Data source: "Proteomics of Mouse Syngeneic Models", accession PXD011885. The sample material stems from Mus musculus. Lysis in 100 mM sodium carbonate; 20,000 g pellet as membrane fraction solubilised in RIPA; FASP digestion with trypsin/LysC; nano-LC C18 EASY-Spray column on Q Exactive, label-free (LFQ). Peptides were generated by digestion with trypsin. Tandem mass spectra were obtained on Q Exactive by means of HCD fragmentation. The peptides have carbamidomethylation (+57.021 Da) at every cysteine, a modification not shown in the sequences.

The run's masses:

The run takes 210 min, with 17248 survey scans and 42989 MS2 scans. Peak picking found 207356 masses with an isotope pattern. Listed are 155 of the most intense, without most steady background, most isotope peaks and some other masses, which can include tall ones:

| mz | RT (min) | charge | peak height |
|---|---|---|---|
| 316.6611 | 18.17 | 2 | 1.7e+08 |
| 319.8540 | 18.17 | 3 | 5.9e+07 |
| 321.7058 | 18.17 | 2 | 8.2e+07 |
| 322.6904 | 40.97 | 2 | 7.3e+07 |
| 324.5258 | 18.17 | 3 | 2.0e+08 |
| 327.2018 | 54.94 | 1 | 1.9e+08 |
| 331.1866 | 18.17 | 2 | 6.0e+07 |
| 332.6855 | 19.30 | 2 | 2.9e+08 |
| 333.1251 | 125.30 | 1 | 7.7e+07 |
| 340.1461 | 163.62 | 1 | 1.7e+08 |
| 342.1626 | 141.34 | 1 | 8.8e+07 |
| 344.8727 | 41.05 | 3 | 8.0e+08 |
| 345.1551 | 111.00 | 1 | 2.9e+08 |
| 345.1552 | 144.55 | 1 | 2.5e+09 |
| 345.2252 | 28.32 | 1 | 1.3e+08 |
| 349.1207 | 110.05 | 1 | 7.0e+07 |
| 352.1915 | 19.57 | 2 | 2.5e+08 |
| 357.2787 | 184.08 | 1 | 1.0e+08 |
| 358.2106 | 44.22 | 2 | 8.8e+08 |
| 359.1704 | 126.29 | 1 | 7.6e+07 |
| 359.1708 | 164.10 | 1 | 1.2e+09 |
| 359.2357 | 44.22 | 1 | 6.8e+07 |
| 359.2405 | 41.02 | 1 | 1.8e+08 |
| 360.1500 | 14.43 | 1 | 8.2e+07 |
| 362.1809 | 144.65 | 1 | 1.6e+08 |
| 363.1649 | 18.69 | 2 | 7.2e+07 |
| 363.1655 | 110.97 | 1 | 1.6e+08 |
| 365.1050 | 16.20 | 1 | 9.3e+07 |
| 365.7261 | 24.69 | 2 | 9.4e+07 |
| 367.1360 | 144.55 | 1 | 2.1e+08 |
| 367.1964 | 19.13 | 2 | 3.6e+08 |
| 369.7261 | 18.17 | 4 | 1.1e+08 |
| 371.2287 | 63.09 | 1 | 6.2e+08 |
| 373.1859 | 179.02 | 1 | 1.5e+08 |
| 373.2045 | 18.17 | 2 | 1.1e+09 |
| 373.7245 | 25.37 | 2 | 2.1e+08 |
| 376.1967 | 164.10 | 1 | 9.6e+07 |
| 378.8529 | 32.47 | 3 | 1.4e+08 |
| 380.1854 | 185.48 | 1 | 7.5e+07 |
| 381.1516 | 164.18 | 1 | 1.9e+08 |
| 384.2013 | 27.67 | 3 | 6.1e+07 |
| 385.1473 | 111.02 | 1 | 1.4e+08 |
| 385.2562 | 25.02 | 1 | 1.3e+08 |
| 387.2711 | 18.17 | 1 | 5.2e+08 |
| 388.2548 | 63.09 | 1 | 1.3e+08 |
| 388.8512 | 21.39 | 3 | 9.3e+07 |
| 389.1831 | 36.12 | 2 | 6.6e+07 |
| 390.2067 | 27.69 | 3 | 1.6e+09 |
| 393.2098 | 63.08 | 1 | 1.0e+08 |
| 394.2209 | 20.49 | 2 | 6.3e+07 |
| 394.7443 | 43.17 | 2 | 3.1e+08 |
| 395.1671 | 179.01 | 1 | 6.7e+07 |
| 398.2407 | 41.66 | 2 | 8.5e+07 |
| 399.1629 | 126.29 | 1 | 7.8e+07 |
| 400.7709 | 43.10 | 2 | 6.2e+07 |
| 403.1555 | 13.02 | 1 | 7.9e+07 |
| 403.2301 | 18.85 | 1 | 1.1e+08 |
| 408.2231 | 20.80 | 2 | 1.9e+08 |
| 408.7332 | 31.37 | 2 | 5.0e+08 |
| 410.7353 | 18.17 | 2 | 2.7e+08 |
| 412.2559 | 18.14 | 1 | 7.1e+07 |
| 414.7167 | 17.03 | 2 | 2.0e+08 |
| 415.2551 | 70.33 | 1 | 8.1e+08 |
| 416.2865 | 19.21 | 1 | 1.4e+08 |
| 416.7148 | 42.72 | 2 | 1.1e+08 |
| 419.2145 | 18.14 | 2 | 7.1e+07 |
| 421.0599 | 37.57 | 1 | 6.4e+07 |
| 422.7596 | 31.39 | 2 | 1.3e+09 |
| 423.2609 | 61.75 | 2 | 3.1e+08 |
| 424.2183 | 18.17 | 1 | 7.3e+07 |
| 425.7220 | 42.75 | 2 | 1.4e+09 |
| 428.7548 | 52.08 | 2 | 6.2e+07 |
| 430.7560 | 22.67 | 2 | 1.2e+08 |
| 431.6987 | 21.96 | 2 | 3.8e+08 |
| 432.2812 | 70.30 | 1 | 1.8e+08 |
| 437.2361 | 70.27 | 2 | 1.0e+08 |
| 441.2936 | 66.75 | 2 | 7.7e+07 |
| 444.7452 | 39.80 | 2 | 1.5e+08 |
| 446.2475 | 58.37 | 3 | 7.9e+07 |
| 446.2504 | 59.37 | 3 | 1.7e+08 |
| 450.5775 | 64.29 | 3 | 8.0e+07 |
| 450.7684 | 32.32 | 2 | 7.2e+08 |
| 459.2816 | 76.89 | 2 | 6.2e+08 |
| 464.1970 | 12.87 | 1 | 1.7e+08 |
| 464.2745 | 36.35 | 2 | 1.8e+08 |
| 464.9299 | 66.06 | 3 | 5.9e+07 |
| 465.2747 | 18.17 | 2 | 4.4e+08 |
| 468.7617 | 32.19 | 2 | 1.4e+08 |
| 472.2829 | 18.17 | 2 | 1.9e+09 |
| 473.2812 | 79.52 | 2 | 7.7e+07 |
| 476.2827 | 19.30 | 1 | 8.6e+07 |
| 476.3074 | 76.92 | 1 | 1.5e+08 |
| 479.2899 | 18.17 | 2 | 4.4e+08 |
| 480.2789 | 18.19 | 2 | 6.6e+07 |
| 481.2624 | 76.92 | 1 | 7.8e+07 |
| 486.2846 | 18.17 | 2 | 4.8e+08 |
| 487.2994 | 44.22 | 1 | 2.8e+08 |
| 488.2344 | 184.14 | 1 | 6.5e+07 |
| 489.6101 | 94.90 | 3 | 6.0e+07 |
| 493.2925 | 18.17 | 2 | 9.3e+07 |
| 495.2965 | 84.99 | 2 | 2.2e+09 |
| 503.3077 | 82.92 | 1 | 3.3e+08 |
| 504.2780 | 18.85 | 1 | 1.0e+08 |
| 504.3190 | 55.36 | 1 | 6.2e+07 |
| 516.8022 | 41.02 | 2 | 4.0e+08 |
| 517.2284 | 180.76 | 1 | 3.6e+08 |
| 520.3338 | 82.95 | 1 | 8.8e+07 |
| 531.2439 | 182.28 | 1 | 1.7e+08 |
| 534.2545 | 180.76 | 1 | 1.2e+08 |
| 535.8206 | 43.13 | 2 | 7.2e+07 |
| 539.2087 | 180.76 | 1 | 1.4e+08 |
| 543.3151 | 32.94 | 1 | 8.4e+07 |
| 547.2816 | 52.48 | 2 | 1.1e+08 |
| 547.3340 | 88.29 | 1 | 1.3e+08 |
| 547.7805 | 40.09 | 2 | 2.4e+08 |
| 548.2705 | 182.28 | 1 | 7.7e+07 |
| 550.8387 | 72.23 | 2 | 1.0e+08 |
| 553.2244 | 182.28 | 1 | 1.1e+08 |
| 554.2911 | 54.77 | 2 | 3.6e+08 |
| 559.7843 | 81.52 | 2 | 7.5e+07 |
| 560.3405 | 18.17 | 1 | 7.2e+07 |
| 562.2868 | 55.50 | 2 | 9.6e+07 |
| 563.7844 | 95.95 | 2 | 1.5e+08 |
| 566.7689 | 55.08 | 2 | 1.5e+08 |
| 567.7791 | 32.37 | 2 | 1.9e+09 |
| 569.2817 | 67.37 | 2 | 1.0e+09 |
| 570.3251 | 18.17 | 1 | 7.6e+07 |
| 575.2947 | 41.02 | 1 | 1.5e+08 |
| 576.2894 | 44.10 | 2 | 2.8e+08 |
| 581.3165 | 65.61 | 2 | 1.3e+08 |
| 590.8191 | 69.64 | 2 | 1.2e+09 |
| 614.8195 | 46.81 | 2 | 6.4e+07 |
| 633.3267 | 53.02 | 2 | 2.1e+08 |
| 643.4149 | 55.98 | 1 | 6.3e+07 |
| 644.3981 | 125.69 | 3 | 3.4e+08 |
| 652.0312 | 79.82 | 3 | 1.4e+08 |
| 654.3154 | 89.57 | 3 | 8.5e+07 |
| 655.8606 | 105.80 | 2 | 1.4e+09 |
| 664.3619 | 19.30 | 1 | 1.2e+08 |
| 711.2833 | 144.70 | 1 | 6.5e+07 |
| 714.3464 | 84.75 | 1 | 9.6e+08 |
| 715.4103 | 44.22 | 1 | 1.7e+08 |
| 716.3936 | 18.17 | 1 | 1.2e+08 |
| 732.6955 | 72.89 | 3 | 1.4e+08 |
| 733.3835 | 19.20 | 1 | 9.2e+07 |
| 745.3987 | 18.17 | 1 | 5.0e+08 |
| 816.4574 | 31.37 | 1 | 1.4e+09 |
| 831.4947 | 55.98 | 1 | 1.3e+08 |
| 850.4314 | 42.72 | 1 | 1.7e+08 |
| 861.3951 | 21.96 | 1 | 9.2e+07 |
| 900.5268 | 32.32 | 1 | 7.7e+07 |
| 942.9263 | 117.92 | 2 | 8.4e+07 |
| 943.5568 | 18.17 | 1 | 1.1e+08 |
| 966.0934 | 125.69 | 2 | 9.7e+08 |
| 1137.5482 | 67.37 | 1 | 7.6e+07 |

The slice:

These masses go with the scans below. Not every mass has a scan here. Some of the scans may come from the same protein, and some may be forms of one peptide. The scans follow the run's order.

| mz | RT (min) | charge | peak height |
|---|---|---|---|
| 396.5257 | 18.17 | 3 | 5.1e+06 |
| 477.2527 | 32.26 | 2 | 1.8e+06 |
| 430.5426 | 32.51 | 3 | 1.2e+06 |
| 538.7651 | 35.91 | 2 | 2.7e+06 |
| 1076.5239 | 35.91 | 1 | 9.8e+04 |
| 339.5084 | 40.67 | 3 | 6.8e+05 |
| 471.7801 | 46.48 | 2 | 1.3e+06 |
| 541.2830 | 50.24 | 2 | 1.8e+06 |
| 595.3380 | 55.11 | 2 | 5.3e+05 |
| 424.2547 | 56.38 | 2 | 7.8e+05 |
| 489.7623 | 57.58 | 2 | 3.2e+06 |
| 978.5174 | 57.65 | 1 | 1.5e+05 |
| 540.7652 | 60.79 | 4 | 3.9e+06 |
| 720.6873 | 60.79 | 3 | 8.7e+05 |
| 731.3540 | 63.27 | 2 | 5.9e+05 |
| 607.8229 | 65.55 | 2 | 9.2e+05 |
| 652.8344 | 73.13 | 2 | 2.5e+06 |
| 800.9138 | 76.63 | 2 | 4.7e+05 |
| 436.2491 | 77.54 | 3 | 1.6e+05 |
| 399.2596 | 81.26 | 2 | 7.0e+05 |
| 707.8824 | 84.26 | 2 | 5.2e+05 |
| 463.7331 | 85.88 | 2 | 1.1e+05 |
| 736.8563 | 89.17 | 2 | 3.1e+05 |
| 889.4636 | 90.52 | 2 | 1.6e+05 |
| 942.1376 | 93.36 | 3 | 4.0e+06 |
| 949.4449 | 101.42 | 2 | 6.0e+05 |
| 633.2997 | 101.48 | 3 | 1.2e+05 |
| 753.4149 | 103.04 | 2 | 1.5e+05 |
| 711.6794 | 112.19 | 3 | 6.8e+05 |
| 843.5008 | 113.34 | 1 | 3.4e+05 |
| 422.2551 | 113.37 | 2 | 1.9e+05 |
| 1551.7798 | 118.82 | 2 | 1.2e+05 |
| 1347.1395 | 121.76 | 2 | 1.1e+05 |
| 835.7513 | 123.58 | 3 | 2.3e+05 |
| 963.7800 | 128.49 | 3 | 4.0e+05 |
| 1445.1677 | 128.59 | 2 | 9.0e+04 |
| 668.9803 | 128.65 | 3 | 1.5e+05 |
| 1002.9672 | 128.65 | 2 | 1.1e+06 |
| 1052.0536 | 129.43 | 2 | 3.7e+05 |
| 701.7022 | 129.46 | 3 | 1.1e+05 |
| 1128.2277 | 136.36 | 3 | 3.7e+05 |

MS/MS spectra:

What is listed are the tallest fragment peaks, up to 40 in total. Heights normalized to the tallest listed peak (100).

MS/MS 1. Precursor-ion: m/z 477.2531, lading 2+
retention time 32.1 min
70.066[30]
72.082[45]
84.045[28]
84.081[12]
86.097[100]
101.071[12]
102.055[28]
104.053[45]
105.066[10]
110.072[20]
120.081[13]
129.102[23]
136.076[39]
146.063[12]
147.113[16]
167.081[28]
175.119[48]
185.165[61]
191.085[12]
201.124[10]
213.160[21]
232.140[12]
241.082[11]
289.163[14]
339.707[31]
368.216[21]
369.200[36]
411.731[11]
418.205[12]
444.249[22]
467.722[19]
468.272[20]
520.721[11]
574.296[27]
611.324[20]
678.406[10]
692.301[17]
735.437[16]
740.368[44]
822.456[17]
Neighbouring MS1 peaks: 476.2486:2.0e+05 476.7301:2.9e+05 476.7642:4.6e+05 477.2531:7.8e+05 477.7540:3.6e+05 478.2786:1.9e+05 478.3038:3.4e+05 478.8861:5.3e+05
Peak assignments:
* 175.12 = y1
* 232.14 = y2
* 369.20 = y3
* 468.27 = y4
* 678.41 = y6
* 339.71 = y6(2+)
* 368.22 = y7(2+)
* 822.46 = y8
* 411.73 = y8(2+)
* 191.09 = a2
* 185.17 = internal-LV-CO
* 213.16 = internal-LV
* 70.07 = P immonium
* 72.08 = V immonium
* 86.10 = L/I immonium
* 104.05 = M immonium
* 110.07 = H immonium
Proposed sequence: MSGPLVHGR, probability 99%
From: Vascular cell adhesion protein 1 (Vcam1, P29533)

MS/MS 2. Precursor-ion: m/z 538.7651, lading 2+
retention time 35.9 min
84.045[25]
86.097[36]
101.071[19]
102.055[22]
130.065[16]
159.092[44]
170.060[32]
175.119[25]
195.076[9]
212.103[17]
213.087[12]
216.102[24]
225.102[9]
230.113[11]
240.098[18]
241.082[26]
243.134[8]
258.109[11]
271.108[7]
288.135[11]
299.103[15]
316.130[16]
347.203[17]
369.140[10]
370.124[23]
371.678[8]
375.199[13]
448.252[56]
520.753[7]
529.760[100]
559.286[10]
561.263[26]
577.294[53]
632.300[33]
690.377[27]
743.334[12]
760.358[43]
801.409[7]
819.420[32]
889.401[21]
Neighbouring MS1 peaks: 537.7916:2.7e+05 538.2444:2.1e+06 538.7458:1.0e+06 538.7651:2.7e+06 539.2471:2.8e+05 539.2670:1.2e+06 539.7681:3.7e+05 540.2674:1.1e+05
Peak assignments:
* 175.12 = y1
* 347.20 = y3
* 448.25 = y4
* 577.29 = y5
* 690.38 = y6
* 819.42 = y7
* 258.11 = b2
* 559.29 = y5-H2O
* 801.41 = y7-H2O
* 240.10 = b2-H2O
* 241.08 = b2-NH3
* 369.14 = b3-H2O
* 370.12 = b3-NH3
* 101.07 = a1
* 230.11 = a2
* 529.76 = parent-H2O(2+)
* 243.13 = internal-EL
* 84.05 = E-H2O immonium
* 86.10 = L/I immonium
* 102.06 = E immonium
Proposed sequence: QEELETATR, probability 99%
From: Glycerol-3-phosphate dehydrogenase, mitochondrial (Gpd2, Q64521)

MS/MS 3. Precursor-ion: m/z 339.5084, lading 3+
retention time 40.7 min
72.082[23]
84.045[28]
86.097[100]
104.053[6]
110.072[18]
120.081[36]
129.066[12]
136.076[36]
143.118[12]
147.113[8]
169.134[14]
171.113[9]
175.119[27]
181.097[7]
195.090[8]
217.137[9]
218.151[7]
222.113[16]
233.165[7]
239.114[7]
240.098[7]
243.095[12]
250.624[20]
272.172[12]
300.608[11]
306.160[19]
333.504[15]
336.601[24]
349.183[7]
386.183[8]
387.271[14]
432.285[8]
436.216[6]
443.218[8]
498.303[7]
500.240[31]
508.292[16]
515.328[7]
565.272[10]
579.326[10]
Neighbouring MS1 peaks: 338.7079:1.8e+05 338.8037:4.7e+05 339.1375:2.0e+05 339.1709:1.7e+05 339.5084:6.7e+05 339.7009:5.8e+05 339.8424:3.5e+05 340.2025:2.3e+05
Peak assignments:
* 175.12 = y1
* 306.16 = y2
* 443.22 = y3
* 222.11 = y3(2+)
* 500.24 = y4
* 250.62 = y4(2+)
* 436.22 = y7-NH3(2+)
* 239.11 = b2-H2O
* 240.10 = b2-NH3
* 386.18 = b3-H2O
* 333.50 = parent-H2O(3+)
* 143.12 = internal-LG-CO
* 171.11 = internal-LG
* 195.09 = internal-GH
* 84.05 = Q-NH3 immonium
* 86.10 = L/I immonium
* 104.05 = M immonium
* 110.07 = H immonium
* 120.08 = F immonium
Proposed sequence: QQFLGHMR, probability 99%
From: Aspartyl/asparaginyl beta-hydroxylase (Asph, Q8BSY0)

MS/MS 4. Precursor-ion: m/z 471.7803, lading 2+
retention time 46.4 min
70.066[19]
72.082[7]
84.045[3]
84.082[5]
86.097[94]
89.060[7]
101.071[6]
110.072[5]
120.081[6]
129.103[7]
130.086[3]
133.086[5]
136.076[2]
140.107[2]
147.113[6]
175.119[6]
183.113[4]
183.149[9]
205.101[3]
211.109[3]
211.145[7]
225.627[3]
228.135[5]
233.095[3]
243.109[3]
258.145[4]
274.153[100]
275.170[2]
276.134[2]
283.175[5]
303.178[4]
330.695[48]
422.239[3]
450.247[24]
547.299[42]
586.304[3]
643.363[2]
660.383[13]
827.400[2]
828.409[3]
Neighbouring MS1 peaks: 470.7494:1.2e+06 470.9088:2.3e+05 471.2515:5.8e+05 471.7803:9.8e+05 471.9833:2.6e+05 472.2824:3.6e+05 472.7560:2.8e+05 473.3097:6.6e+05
Peak assignments:
* 175.12 = y1
* 450.25 = y3
* 660.38 = y5
* 330.70 = y5(2+)
* 283.18 = b3
* 643.36 = y5-NH3
* 183.15 = internal-PI-CO
* 211.15 = internal-PI
* 276.13 = internal-QF
* 70.07 = P immonium
* 84.05 = Q-NH3 immonium
* 84.08 = K-NH3 immonium
* 86.10 = L/I immonium
* 101.07 = Q immonium
* 120.08 = F immonium
Proposed sequence: KGPPIQFR, probability 70%
From: RNA-binding protein 41 (Rbm41, Q8JZV4), if the peptide is right

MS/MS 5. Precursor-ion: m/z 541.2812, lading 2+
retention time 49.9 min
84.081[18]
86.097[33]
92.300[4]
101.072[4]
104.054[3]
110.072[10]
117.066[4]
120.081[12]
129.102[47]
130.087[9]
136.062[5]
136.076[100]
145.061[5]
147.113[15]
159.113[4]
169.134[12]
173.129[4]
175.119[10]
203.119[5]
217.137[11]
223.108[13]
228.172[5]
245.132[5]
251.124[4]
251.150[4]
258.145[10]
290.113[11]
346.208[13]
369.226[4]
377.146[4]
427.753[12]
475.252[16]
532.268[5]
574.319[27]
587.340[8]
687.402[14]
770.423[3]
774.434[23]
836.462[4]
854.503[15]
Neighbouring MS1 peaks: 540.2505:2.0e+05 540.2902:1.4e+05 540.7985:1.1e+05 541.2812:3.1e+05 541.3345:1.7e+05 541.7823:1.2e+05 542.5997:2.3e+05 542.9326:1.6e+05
Peak assignments:
* 147.11 = y1
* 346.21 = y3
* 475.25 = y4
* 574.32 = y5
* 687.40 = y6
* 774.43 = y7
* 145.06 = b2
* 129.10 = y1-H2O
* 130.09 = y1-NH3
* 258.15 = y2-NH3
* 290.11 = b3-H2O
* 377.15 = b4-H2O
* 117.07 = a2
* 84.08 = K-NH3 immonium
* 86.10 = L/I immonium
* 101.07 = Q immonium
* 136.08 = Y immonium
Proposed sequence: GSYSLVEAQK, probability 99%
From: Vascular cell adhesion protein 1 (Vcam1, P29533)

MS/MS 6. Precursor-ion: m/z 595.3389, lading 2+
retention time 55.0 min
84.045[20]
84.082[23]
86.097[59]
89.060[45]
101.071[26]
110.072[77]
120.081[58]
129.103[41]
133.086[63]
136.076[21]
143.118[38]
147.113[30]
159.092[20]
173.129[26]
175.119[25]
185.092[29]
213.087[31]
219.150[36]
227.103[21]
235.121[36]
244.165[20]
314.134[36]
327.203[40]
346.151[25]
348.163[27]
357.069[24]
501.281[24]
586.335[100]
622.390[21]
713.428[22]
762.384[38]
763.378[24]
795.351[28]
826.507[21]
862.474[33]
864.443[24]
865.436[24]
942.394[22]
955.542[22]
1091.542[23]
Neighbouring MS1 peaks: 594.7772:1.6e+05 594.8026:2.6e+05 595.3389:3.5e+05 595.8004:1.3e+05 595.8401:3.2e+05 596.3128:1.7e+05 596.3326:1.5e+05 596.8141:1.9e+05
Peak assignments:
* 175.12 = y1
* 501.28 = y5
* 713.43 = y7
* 826.51 = y8
* 955.54 = y9
* 235.12 = b2
* 346.15 = b3-H2O
* 586.34 = parent-H2O(2+)
* 84.05 = E-H2O immonium
* 86.10 = L/I immonium
* 110.07 = H immonium
Proposed sequence: HPEIVIATPGR, probability 99%
From: ATP-dependent RNA helicase DDX24 (Ddx24, Q9ESV0)

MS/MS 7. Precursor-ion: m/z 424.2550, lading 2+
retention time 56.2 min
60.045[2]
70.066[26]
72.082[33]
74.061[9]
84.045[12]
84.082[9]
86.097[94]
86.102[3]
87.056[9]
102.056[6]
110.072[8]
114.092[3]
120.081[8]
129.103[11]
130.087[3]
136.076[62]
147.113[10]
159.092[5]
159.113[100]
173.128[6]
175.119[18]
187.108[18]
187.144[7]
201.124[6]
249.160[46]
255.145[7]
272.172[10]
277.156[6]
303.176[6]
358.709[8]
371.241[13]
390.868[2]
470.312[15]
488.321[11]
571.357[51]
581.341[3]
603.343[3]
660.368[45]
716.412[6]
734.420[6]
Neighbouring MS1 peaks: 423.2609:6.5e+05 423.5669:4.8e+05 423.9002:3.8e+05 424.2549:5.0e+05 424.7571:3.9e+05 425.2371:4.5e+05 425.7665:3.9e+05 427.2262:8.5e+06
Peak assignments:
* 175.12 = y1
* 272.17 = y2
* 371.24 = y3
* 470.31 = y4
* 571.36 = y5
* 734.42 = y6
* 277.16 = b2
* 255.15 = y2-NH3
* 716.41 = y6-H2O
* 358.71 = y6-H2O(2+)
* 249.16 = a2
* 173.13 = internal-TV-CO
* 201.12 = internal-TV
* 70.07 = P immonium
* 72.08 = V immonium
* 74.06 = T immonium
* 86.10 = L/I immonium
* 136.08 = Y immonium
Proposed sequence: LYTVVPR, probability 99%
From: Isoleucine--tRNA ligase, cytoplasmic (Iars1, Q8BU30)

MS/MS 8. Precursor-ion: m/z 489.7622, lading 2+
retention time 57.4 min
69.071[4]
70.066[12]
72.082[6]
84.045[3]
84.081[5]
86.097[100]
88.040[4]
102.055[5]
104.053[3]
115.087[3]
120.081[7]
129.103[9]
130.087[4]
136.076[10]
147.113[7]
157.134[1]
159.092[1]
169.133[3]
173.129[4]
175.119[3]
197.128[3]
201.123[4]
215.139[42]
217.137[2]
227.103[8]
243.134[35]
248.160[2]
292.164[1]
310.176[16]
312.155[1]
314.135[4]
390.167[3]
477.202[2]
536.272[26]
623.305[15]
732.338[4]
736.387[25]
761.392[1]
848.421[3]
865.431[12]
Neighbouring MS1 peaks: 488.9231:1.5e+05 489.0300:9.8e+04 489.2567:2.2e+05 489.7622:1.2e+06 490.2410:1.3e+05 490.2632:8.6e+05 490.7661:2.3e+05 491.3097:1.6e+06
Peak assignments:
* 147.11 = y1
* 310.18 = y2
* 536.27 = y4
* 623.31 = y5
* 312.16 = y5(2+)
* 736.39 = y6
* 865.43 = y7
* 243.13 = b2
* 129.10 = y1-H2O
* 130.09 = y1-NH3
* 292.16 = y2-H2O
* 215.14 = a2
* 173.13 = internal-IS-CO
* 201.12 = internal-IS
* 227.10 = internal-PE
* 314.14 = internal-SPE
* 390.17 = internal-PEY
* 477.20 = internal-SPEY
* 70.07 = P immonium
* 84.05 = E-H2O immonium
* 84.08 = K-NH3 immonium
* 86.10 = L/I immonium
* 102.06 = E immonium
* 136.08 = Y immonium
Proposed sequence: IEISPEYK, probability 99%
From: Vascular cell adhesion protein 1 (Vcam1, P29533)

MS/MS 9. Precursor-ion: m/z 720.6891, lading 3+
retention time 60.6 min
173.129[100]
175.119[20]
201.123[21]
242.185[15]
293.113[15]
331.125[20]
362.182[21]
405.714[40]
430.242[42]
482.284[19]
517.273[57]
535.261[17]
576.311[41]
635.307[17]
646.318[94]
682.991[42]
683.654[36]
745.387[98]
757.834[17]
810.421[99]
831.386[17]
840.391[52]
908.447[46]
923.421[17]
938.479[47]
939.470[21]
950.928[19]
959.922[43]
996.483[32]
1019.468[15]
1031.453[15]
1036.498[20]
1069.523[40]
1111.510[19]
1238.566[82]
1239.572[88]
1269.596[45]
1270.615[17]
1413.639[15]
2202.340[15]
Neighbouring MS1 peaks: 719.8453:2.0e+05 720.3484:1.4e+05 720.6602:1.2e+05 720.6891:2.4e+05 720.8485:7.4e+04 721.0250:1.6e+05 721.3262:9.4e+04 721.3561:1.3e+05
Peak assignments:
* 175.12 = y1
* 576.31 = y6
* 810.42 = y8
* 405.71 = y8(2+)
* 938.48 = y10
* 1069.52 = y11
* 535.26 = y11(2+)
* 1269.60 = y13
* 635.31 = y13(2+)
* 959.92 = y18(2+)
* 682.99 = y19(3+)
* 242.19 = b2
* 950.93 = y18-H2O(2+)
* 646.32 = b5-NH3
Proposed sequence: IKEEYEVAEMGAPHGSASVR, probability 90%
From: Interferon-induced transmembrane protein 3 (Ifitm3, Q9CQW9)
Looks chimeric with: SISDQYVESPTGR (2+, m/z 719.85): b2 201.12, y4 430.24, y5 517.27, y7 745.39, y8 908.45, y9 1036.50, y11 1238.57

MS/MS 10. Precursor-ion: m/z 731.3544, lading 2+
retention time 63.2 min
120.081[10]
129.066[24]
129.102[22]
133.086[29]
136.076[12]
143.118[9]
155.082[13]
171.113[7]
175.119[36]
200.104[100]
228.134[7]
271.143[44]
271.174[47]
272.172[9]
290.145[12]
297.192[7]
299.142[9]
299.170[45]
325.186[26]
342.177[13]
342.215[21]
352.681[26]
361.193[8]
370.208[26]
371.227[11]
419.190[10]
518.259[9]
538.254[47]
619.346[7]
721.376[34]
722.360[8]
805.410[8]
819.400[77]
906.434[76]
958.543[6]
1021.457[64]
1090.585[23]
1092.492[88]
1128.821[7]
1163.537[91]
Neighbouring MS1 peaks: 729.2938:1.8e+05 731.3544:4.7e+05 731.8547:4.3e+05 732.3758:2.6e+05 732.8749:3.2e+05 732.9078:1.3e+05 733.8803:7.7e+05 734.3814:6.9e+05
Peak assignments:
* 175.12 = y1
* 290.15 = y2
* 419.19 = y3
* 518.26 = y4
* 819.40 = y7
* 906.43 = y8
* 1021.46 = y9
* 1092.49 = y10
* 1163.54 = y11
* 129.07 = b2
* 200.10 = b3
* 299.17 = b4
* 370.21 = b5
* 342.22 = a5
* 143.12 = internal-AV-CO
* 155.08 = internal-PG
* 171.11 = internal-AV
* 228.13 = internal-GAV
* 120.08 = F immonium
Proposed sequence: AGAVAADSPGFVEDR, probability 99%
From: Complex I assembly factor TIMMDC1, mitochondrial (Timmdc1, Q8BUY5)

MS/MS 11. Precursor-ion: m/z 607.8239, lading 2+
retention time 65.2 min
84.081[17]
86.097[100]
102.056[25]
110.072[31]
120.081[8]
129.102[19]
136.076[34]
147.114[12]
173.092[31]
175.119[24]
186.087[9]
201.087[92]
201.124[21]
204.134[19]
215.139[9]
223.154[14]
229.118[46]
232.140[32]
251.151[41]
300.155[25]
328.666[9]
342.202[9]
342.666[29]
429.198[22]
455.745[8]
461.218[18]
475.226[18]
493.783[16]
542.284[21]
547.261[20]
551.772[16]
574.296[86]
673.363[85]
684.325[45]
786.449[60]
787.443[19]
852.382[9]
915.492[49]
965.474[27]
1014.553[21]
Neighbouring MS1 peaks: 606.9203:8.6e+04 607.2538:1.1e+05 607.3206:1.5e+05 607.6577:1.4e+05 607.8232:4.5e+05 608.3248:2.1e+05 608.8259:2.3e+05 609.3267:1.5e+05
Peak assignments:
* 175.12 = y1
* 232.14 = y2
* 475.23 = y4
* 574.30 = y5
* 673.36 = y6
* 786.45 = y7
* 915.49 = y8
* 1014.55 = y9
* 201.09 = b2
* 300.16 = b3
* 429.20 = b4
* 542.28 = b5
* 173.09 = a2
* 201.12 = internal-EV-CO
* 229.12 = internal-EV
* 342.20 = internal-VEL
* 86.10 = L/I immonium
* 102.06 = E immonium
Proposed sequence: AEVELVVQDGR, probability 99%
From: a variant or close relative of Vascular cell adhesion protein 1 (Vcam1, P29533)

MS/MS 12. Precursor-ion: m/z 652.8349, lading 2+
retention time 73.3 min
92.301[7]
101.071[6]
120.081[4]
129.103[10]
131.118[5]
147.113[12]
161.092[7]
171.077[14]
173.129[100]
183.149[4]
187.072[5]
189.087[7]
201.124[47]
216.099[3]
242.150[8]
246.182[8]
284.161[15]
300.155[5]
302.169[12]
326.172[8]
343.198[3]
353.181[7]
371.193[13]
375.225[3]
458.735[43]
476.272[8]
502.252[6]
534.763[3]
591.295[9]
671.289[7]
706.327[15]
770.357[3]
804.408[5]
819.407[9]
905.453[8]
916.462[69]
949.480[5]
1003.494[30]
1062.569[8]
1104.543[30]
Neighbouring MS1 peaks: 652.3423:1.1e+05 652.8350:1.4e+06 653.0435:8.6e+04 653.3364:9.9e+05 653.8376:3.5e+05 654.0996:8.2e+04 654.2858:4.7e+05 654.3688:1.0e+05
Peak assignments:
* 147.11 = y1
* 246.18 = y2
* 375.23 = y3
* 476.27 = y4
* 591.30 = y5
* 706.33 = y6
* 819.41 = y7
* 916.46 = y8
* 458.74 = y8(2+)
* 1003.49 = y9
* 502.25 = y9(2+)
* 1104.54 = y10
* 201.12 = b2
* 302.17 = b3
* 129.10 = y1-H2O
* 284.16 = b3-H2O
* 371.19 = b4-H2O
* 173.13 = a2
* 161.09 = internal-TS-CO
* 171.08 = internal-TS-H2O
* 189.09 = internal-TS
* 326.17 = internal-PLD
* 671.29 = internal-PLDDTE
Proposed sequence: SLTSPLDDTEVK, probability 99%
From: Vesicle-associated membrane protein-associated protein B (Vapb, Q9QY76)

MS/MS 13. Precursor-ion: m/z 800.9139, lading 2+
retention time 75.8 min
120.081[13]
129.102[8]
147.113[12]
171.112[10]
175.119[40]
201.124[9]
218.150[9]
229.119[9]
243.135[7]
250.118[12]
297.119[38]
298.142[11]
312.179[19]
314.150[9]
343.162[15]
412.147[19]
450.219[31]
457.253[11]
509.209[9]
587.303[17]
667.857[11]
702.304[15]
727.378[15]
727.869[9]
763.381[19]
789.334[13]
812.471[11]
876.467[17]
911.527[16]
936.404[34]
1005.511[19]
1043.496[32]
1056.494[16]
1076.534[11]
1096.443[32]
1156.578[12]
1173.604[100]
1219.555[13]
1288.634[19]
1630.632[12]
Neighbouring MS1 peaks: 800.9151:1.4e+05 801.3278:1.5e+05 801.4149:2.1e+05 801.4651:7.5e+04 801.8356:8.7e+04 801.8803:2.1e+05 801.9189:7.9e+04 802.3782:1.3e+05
Peak assignments: -
Proposed sequence: unknown

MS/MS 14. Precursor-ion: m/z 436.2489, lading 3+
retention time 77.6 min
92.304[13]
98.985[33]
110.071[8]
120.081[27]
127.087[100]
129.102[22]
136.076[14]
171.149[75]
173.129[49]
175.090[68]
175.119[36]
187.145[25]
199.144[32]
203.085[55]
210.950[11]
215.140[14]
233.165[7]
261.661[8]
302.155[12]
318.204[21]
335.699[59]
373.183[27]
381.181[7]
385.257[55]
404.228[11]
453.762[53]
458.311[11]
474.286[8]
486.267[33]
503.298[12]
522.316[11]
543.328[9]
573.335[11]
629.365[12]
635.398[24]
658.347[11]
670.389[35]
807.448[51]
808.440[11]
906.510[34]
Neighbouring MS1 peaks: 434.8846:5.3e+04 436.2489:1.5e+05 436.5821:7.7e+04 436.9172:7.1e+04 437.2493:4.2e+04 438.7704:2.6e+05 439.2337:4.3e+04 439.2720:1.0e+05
Peak assignments:
* 175.12 = y1
* 385.26 = y3
* 522.32 = y4
* 261.66 = y4(2+)
* 635.40 = y5
* 318.20 = y5(2+)
* 807.45 = y7
* 404.23 = y7(2+)
* 906.51 = y8
* 453.76 = y8(2+)
* 503.30 = y9(2+)
* 203.09 = b2
* 302.16 = b3
* 175.09 = a2
* 171.15 = internal-VV-CO
* 199.14 = internal-VV
* 110.07 = H immonium
Proposed sequence: AMVVVGDLHPLR, probability 99%
From: Ribosome biogenesis protein SLX9 homolog (Slx9, P58468)

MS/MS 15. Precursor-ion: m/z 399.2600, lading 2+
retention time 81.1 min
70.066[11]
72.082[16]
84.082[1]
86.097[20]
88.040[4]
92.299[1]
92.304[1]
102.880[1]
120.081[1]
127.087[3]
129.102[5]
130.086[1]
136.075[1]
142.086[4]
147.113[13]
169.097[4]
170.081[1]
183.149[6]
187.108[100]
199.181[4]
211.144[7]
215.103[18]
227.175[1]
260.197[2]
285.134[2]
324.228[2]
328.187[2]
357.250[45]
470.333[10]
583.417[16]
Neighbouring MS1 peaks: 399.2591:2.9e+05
Peak assignments:
* 147.11 = y1
* 260.20 = y2
* 357.25 = y3
* 470.33 = y4
* 583.42 = y5
* 215.10 = b2
* 328.19 = b3
* 129.10 = y1-H2O
* 130.09 = y1-NH3
* 88.04 = a1
* 187.11 = a2
* 183.15 = internal-LP-CO
* 199.18 = internal-LL-CO
* 211.14 = internal-LP
* 227.18 = internal-LL
* 324.23 = internal-LLP
* 70.07 = P immonium
* 72.08 = V immonium
* 84.08 = K-NH3 immonium
* 86.10 = L/I immonium
Proposed sequence: DVLLPLK, probability 99%
From: Ubiquitin-conjugating enzyme E2 J1 (Ube2j1, Q9JJZ4)

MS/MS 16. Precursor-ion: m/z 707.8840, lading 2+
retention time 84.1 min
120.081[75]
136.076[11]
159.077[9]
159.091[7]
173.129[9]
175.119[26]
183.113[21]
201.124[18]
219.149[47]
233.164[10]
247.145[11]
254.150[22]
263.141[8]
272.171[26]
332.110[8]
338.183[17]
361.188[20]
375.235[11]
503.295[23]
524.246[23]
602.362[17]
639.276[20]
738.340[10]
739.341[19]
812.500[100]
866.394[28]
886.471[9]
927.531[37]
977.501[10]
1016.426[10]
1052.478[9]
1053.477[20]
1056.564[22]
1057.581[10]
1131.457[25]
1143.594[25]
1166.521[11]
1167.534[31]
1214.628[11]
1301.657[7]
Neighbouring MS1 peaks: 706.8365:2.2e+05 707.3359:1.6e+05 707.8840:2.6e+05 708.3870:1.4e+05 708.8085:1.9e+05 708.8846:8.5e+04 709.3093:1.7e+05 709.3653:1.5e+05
Peak assignments:
* 175.12 = y1
* 375.24 = y3
* 503.30 = y4
* 602.36 = y5
* 812.50 = y7
* 927.53 = y8
* 1056.56 = y9
* 1143.59 = y10
* 1214.63 = y11
* 1301.66 = y12
* 201.12 = b2
* 183.11 = b2-H2O
* 254.15 = b3-H2O
* 173.13 = a2
* 159.08 = internal-SA
* 332.11 = internal-SED
Proposed sequence: LSASEDPLVQSLR, probability 99%
From: Lanosterol synthase (Lss, Q8BLN5)
Looks chimeric with: FVNWQVDGEYR (2+, m/z 706.84): b2 247.15, y2 338.18, b3 361.19, y4 524.25, y5 639.28, y6 738.34, y7 866.39, y8 1052.48, y9 1166.52

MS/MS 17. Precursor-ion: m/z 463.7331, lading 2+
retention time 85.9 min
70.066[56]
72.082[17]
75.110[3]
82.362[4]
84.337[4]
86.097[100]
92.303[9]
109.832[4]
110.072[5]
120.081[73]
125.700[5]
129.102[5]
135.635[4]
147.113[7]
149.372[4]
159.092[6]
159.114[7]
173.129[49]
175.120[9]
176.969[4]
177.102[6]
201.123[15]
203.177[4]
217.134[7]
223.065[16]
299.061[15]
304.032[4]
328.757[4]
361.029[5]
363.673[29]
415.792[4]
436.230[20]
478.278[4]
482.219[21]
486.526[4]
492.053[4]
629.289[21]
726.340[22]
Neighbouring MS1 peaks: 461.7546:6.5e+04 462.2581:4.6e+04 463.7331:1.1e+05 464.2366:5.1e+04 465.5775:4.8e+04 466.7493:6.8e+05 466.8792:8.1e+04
Peak assignments:
* 175.12 = y1
* 482.22 = y3
* 629.29 = y4
* 726.34 = y5
* 363.67 = y5(2+)
* 201.12 = b2
* 173.13 = a2
* 70.07 = P immonium
* 86.10 = L/I immonium
* 120.08 = F immonium
Proposed sequence: SLPFFCR, probability 95%
From: Riboflavin kinase (Rfk, Q8CFV9)

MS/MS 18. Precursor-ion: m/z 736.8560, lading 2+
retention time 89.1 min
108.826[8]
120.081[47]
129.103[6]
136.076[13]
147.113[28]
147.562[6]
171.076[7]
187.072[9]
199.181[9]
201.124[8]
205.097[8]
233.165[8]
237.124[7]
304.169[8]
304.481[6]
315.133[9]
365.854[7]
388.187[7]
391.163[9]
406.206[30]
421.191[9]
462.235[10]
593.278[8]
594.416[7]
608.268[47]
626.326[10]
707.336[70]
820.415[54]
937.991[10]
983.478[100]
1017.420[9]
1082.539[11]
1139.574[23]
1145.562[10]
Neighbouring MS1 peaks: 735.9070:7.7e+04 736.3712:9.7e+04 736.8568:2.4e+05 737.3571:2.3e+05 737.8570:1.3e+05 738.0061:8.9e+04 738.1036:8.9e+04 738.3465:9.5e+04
Peak assignments:
* 406.21 = y4
* 608.27 = y6
* 707.34 = y7
* 820.42 = y8
* 983.48 = y9
* 1082.54 = y10
* 1139.57 = y11
* 187.07 = b2
* 391.16 = b4
* 205.10 = internal-FG
* 304.17 = internal-FGV
* 120.08 = F immonium
* 136.08 = Y immonium
Proposed sequence: GEFGVYLVSDGSSR, probability 99%
From: NADH dehydrogenase [ubiquinone] iron-sulfur protein 2, mitochondrial (Ndufs2, Q91WD5)

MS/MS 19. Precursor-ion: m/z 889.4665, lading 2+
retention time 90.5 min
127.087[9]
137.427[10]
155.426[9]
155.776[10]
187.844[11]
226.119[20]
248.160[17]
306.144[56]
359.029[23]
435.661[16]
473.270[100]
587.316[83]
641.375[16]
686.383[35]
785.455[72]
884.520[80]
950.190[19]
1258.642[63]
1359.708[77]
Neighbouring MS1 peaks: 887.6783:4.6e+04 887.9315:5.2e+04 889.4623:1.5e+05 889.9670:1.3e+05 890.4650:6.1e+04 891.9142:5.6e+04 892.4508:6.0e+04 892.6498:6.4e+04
Peak assignments:
* 248.16 = y2
* 473.27 = y4
* 587.32 = y5
* 686.38 = y6
* 785.46 = y7
* 884.52 = y8
* 1258.64 = y11
* 1359.71 = y12
* 306.14 = b3
* 226.12 = internal-PQ
Proposed sequence: FGTLTDCVVVVNPQTK, probability 99%
From: Heterogeneous nuclear ribonucleoprotein A0 (Hnrnpa0, Q9CX86)

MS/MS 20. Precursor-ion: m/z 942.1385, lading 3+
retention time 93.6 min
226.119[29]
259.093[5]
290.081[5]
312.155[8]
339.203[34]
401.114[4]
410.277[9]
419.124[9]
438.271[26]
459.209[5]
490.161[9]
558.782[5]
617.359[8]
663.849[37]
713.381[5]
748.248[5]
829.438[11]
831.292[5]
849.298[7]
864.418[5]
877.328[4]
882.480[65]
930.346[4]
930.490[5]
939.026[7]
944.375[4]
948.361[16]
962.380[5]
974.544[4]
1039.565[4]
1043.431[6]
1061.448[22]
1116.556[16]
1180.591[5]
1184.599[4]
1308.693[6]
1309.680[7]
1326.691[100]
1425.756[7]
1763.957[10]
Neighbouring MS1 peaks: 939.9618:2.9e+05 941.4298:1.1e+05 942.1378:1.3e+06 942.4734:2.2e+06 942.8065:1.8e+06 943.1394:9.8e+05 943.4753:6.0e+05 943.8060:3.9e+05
Peak assignments:
* 617.36 = y5
* 829.44 = y7
* 930.49 = y8
* 1116.56 = y10
* 558.78 = y10(2+)
* 1326.69 = y12
* 663.85 = y12(2+)
* 1425.76 = y13
* 713.38 = y13(2+)
* 1763.96 = y16
* 882.48 = y16(2+)
* 939.03 = y17(2+)
* 974.54 = y18(2+)
* 459.21 = b4
* 877.33 = b7
* 948.36 = b8
* 1061.45 = b9
* 1308.69 = y12-H2O
* 312.16 = b3-H2O
* 930.35 = b8-H2O
* 1043.43 = b9-H2O
* 226.12 = internal-PQ
* 259.09 = internal-EE
* 290.08 = internal-EC
* 339.20 = internal-IPQ
* 401.11 = internal-EEC-H2O
* 419.12 = internal-EEC
* 438.27 = internal-PQLV
* 490.16 = internal-CEEA
Proposed sequence: VTEECEEAIPQLVPIGETPDKENVK, probability 90%
From: Ribosomal L1 domain-containing protein 1 (Rsl1d1, Q8BVY0)

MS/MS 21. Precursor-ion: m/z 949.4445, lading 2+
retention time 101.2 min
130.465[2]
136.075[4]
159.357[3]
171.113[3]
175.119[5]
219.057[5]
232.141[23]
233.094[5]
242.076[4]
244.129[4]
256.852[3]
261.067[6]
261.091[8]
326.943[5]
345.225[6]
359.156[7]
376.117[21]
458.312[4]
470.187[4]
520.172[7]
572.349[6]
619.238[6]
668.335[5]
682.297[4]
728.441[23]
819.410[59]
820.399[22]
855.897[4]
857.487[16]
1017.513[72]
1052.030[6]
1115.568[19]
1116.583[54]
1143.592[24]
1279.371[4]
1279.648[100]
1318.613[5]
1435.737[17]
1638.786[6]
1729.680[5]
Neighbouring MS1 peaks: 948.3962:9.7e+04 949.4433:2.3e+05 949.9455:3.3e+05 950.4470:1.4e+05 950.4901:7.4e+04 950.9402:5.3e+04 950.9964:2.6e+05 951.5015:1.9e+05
Peak assignments:
* 175.12 = y1
* 232.14 = y2
* 345.23 = y3
* 458.31 = y4
* 572.35 = y5
* 728.44 = y7
* 857.49 = y8
* 1017.51 = y9
* 1116.58 = y10
* 1279.65 = y11
* 1435.74 = y13
* 819.41 = y15(2+)
* 261.09 = b2
* 376.12 = b3
* 520.17 = b5
* 619.24 = b6
* 233.09 = a2
* 171.11 = internal-IG
* 244.13 = internal-SGV
* 359.16 = internal-DSGV
* 136.08 = Y immonium
Proposed sequence: MEDSGVYVCEGVNLIGR, probability 99%
From: Vascular cell adhesion protein 1 (Vcam1, P29533)

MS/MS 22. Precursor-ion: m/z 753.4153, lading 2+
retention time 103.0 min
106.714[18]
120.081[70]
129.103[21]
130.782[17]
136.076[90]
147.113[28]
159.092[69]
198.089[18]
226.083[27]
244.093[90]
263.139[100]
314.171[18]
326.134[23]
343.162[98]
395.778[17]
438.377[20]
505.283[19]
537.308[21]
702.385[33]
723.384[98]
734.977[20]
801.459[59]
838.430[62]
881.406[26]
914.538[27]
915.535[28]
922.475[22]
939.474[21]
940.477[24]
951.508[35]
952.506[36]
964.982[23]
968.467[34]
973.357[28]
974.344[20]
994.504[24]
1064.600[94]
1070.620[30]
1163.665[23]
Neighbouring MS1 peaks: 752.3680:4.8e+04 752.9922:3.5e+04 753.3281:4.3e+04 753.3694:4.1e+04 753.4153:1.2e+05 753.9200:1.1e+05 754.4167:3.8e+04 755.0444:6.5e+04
Peak assignments:
* 147.11 = y1
* 537.31 = y4
* 838.43 = y7
* 951.51 = y8
* 1064.60 = y9
* 1163.67 = y10
* 244.09 = b2
* 343.16 = b3
* 129.10 = y1-H2O
* 226.08 = b2-H2O
* 326.13 = b3-NH3
* 952.51 = b9-NH3
* 314.17 = internal-DVV
* 136.08 = Y immonium
Proposed sequence: QDVVILDSVNYIK, probability 99%
From: Protein KTI12 homolog (Kti12, Q9D1R2)

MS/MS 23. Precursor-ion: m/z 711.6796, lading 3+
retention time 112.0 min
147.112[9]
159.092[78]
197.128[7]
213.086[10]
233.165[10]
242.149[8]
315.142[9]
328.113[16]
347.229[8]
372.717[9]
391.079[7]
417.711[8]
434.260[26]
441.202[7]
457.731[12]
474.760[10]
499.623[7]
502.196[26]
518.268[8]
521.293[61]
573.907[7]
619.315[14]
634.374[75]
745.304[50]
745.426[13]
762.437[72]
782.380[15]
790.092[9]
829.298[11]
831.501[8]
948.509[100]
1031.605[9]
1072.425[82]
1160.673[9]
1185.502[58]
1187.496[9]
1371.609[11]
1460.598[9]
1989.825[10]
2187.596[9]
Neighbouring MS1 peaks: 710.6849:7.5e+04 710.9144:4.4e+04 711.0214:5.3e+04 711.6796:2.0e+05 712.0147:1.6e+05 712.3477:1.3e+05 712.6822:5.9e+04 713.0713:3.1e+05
Peak assignments:
* 147.11 = y1
* 347.23 = y3
* 434.26 = y4
* 521.29 = y5
* 634.37 = y6
* 762.44 = y7
* 948.51 = y8
* 474.76 = y8(2+)
* 1072.43 = b10
* 1185.50 = b11
* 372.72 = y7-H2O(2+)
* 213.09 = internal-DP
* 242.15 = internal-QL
* 315.14 = internal-WQ
* 328.11 = internal-DPD
* 502.20 = internal-PTGMD
* 159.09 = W immonium
Proposed sequence: KDPTGMDPDDIWQLSSSLK, probability 90%
From: Signal peptidase complex subunit 2 (Spcs2, Q9CYN2)

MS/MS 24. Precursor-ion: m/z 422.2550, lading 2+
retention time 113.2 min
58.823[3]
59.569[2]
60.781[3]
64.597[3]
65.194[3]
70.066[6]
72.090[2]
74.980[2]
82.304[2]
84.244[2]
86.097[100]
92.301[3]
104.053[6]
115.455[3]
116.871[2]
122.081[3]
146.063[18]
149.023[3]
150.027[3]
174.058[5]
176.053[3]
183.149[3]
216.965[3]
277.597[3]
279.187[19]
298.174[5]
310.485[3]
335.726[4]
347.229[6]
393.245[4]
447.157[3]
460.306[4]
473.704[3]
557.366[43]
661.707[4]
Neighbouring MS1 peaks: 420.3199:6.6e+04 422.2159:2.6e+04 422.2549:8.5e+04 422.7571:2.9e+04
Peak assignments:
* 347.23 = y3
* 557.37 = y5
* 279.19 = y5(2+)
* 335.73 = y6(2+)
* 174.06 = b1
* 146.06 = a1
* 298.17 = internal-PLS
* 70.07 = P immonium
* 86.10 = L/I immonium
* 104.05 = M immonium
Proposed sequence: [Acetyl]-MLPLSIK, probability 95%
From: Zinc transporter 7 (Slc30a7, Q9JKN1)

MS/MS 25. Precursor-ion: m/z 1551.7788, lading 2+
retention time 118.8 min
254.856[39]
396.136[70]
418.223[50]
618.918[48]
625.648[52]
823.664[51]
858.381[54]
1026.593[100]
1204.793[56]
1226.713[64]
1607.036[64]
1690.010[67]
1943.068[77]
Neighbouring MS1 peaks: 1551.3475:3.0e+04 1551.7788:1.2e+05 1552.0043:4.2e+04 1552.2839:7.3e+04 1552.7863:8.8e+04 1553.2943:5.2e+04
Peak assignments:
* 1026.59 = y9
* 1226.71 = y11
* 1943.07 = y18
Proposed sequence: GSASESPSASVAEATTTDVQVTPTALLQLDR, probability 60%
From: Ribosomal L1 domain-containing protein 1 (Rsl1d1, Q8BVY0), if the peptide is right

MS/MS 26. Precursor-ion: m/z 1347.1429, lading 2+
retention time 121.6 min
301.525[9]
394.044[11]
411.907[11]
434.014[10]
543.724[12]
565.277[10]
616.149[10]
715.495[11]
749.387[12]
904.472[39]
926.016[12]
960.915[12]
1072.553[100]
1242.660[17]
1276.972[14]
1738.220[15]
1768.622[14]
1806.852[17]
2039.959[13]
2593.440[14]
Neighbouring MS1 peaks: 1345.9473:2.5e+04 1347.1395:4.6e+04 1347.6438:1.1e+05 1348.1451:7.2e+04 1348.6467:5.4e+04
Peak assignments:
* 565.28 = y4
* 904.47 = y7
* 1072.55 = y9
* 1242.66 = y11
* 1806.85 = y16
Proposed sequence: LQEGGAVTMTCSSEGLPAPEIFWGR, probability 60%
From: Vascular cell adhesion protein 1 (Vcam1, P29533), if the peptide is right

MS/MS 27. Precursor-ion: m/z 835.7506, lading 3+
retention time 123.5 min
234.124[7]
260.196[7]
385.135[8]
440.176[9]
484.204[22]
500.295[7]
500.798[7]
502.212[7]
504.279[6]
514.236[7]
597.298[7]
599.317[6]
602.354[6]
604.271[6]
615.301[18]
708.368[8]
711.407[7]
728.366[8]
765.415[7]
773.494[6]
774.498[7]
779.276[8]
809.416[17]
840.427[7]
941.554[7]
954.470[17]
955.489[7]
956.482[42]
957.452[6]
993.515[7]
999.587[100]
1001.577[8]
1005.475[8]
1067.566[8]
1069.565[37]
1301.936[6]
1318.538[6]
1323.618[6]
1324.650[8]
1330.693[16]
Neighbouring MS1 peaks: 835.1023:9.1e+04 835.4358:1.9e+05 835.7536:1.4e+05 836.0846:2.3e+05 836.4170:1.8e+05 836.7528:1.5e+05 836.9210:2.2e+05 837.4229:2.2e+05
Peak assignments:
* 260.20 = y2
* 773.49 = y6
* 999.59 = y8
* 500.30 = y8(2+)
* 502.21 = b5
* 615.30 = b6
* 993.52 = y17-H2O(2+)
* 385.14 = b4-H2O
* 484.20 = b5-H2O
* 500.80 = y8(2+) iso1
Proposed sequence: EGDTVIISCTCGNVPETWIILK, probability 60%
From: Vascular cell adhesion protein 1 (Vcam1, P29533), if the peptide is right

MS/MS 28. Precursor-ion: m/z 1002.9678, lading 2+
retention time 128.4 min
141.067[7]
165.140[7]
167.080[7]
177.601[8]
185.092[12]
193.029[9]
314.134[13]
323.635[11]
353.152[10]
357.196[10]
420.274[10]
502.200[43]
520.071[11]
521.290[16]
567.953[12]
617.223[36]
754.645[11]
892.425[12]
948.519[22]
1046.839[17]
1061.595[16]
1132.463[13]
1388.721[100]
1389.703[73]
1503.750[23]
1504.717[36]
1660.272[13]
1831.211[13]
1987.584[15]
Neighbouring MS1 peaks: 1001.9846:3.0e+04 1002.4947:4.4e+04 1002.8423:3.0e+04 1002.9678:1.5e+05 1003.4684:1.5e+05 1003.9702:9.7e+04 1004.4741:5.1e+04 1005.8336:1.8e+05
Peak assignments:
* 521.29 = y5
* 948.52 = y8
* 1061.60 = y9
* 1388.72 = y12
* 1503.75 = y13
* 314.13 = b3
* 502.20 = b5
* 617.22 = b6
* 353.15 = b4-H2O
* 185.09 = a2
Proposed sequence: DPTGMDPDDIWQLSSSLK, probability 90%
From: Signal peptidase complex subunit 2 (Spcs2, Q9CYN2)

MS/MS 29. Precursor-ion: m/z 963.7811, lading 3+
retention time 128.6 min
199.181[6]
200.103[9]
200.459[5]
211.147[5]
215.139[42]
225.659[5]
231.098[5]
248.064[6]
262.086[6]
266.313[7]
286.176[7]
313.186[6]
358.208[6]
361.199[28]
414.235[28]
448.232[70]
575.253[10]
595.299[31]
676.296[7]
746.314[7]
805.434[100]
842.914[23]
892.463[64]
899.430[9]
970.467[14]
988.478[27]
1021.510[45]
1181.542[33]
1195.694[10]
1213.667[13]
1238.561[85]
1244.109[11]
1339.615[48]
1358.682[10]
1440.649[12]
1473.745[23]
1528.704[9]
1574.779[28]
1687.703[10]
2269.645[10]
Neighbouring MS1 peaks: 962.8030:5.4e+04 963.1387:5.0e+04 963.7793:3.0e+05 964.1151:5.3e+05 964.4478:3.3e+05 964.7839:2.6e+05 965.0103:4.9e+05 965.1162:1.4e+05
Peak assignments:
* 361.20 = y2
* 448.23 = y3
* 595.30 = y4
* 805.43 = y6
* 892.46 = y7
* 1021.51 = y8
* 1181.54 = y9
* 1238.56 = y10
* 1339.62 = y11
* 1440.65 = y12
* 215.14 = b2
* 286.18 = b3
* 414.24 = b4
* 988.48 = b10
* 899.43 = b9-H2O
* 970.47 = b10-H2O
* 200.10 = internal-AQ
* 262.09 = internal-TC
* 313.19 = internal-IAQ
Proposed sequence: TIAQIGDSMALTCSTTGCESPLFSWR, probability 99%
From: Vascular cell adhesion protein 1 (Vcam1, P29533)

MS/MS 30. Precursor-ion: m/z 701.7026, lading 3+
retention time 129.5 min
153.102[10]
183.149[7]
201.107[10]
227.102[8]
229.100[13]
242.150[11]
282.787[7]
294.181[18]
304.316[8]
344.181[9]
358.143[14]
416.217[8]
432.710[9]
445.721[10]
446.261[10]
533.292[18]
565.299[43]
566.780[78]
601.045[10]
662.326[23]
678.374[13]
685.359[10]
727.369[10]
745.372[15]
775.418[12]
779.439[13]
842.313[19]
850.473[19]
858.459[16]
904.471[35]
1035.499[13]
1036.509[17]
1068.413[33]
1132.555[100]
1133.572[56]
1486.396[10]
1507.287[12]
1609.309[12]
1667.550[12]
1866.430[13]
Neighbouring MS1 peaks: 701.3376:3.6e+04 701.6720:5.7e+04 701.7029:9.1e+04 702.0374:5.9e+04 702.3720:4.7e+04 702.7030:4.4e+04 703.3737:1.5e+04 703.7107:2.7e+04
Peak assignments:
* 446.26 = y4
* 533.29 = y5
* 775.42 = y7
* 904.47 = y8
* 1035.50 = y9
* 1132.56 = y10
* 566.78 = y10(2+)
* 416.22 = b4
* 745.37 = b7
* 858.46 = b8
* 727.37 = b7-H2O
* 201.11 = internal-PM-CO
* 229.10 = internal-PM
* 242.15 = internal-LQ
* 344.18 = internal-TEL
* 358.14 = internal-PME
Proposed sequence: SSLQVTELLPMEIESGLEK, probability 99%
From: Complex I assembly factor TIMMDC1, mitochondrial (Timmdc1, Q8BUY5)

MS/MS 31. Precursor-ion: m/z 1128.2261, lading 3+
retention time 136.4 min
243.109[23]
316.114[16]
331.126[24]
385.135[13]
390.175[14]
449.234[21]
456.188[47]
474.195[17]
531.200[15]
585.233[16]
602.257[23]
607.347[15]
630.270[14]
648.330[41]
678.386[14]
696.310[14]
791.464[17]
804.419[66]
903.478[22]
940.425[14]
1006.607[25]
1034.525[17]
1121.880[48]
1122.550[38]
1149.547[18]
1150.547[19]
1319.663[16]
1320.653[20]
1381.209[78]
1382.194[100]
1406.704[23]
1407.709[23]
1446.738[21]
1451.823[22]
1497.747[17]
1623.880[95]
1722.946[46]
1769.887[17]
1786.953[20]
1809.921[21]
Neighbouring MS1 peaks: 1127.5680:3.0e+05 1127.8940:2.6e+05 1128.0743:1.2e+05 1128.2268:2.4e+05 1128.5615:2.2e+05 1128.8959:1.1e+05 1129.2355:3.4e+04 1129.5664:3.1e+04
Peak assignments: -
Proposed sequence: unknown

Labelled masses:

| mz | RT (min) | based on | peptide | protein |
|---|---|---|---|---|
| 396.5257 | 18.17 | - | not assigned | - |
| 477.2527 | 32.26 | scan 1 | MSGPLVHGR | Vcam1 |
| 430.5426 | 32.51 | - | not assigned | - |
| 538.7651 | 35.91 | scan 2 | QEELETATR | Gpd2 |
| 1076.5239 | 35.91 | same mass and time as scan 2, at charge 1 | QEELETATR | Gpd2 |
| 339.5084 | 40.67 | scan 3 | QQFLGHMR | Asph |
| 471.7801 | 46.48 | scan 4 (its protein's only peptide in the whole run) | KGPPIQFR (uncertain) | Rbm41, if the peptide is right (rests on one peptide) |
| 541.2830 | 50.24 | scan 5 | GSYSLVEAQK | Vcam1 |
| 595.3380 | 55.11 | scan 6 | HPEIVIATPGR | Ddx24 |
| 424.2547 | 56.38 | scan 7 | LYTVVPR | Iars1 |
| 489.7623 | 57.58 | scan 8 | IEISPEYK | Vcam1 |
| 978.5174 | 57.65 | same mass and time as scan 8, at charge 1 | IEISPEYK | Vcam1 |
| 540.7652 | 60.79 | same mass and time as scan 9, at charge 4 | IKEEYEVAEMGAPHGSASVR | Ifitm3 |
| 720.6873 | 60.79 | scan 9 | IKEEYEVAEMGAPHGSASVR | Ifitm3 |
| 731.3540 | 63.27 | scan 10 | AGAVAADSPGFVEDR | Timmdc1 |
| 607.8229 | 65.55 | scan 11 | AEVELVVQDGR | a variant or close relative of Vcam1 |
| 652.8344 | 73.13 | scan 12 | SLTSPLDDTEVK | Vapb |
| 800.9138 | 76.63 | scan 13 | not assigned | - |
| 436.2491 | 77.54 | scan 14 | AMVVVGDLHPLR | Slx9 |
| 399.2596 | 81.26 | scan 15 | DVLLPLK | Ube2j1 |
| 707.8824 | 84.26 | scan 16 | LSASEDPLVQSLR | Lss |
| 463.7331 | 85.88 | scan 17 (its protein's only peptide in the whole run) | SLPFFCR | Rfk (rests on one peptide) |
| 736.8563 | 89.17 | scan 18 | GEFGVYLVSDGSSR | Ndufs2 |
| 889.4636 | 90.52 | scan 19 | FGTLTDCVVVVNPQTK | Hnrnpa0 |
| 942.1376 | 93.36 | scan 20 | VTEECEEAIPQLVPIGETPDKENVK | Rsl1d1 |
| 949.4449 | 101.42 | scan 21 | MEDSGVYVCEGVNLIGR | Vcam1 |
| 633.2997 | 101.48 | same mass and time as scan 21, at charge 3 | MEDSGVYVCEGVNLIGR | Vcam1 |
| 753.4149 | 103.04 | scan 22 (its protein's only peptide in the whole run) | QDVVILDSVNYIK | Kti12 (rests on one peptide) |
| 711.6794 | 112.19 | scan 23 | KDPTGMDPDDIWQLSSSLK | Spcs2 |
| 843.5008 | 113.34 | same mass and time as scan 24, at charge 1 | [Acetyl]-MLPLSIK | Slc30a7 |
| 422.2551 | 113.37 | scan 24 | [Acetyl]-MLPLSIK | Slc30a7 |
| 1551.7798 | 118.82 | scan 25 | GSASESPSASVAEATTTDVQVTPTALLQLDR (uncertain) | Rsl1d1, if the peptide is right |
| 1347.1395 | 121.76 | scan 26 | LQEGGAVTMTCSSEGLPAPEIFWGR (uncertain) | Vcam1, if the peptide is right |
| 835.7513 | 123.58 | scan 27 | EGDTVIISCTCGNVPETWIILK (uncertain) | Vcam1, if the peptide is right |
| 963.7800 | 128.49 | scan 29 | TIAQIGDSMALTCSTTGCESPLFSWR | Vcam1 |
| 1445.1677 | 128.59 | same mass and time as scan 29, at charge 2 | TIAQIGDSMALTCSTTGCESPLFSWR | Vcam1 |
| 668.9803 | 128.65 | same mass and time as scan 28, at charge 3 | DPTGMDPDDIWQLSSSLK | Spcs2 |
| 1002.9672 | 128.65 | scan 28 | DPTGMDPDDIWQLSSSLK | Spcs2 |
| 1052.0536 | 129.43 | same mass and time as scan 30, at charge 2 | SSLQVTELLPMEIESGLEK | Timmdc1 |
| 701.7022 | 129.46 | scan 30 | SSLQVTELLPMEIESGLEK | Timmdc1 |
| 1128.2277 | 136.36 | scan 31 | not assigned | - |

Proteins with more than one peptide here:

- Scans 1, 5, 8, 11, 21 and 29: 6 peptides of Vascular cell adhesion protein 1 (Vcam1, P29533) or of its close relatives. Scans 26 and 27 may belong here too.
- Scans 10 and 30: 2 peptides of Complex I assembly factor TIMMDC1, mitochondrial (Timmdc1, Q8BUY5). These scans cover residues 25-39 and 238-256 of its 285 residues.
- Scans 23 and 28: 2 peptides of Signal peptidase complex subunit 2 (Spcs2, Q9CYN2). These scans cover residues 146-164 of its 226 residues.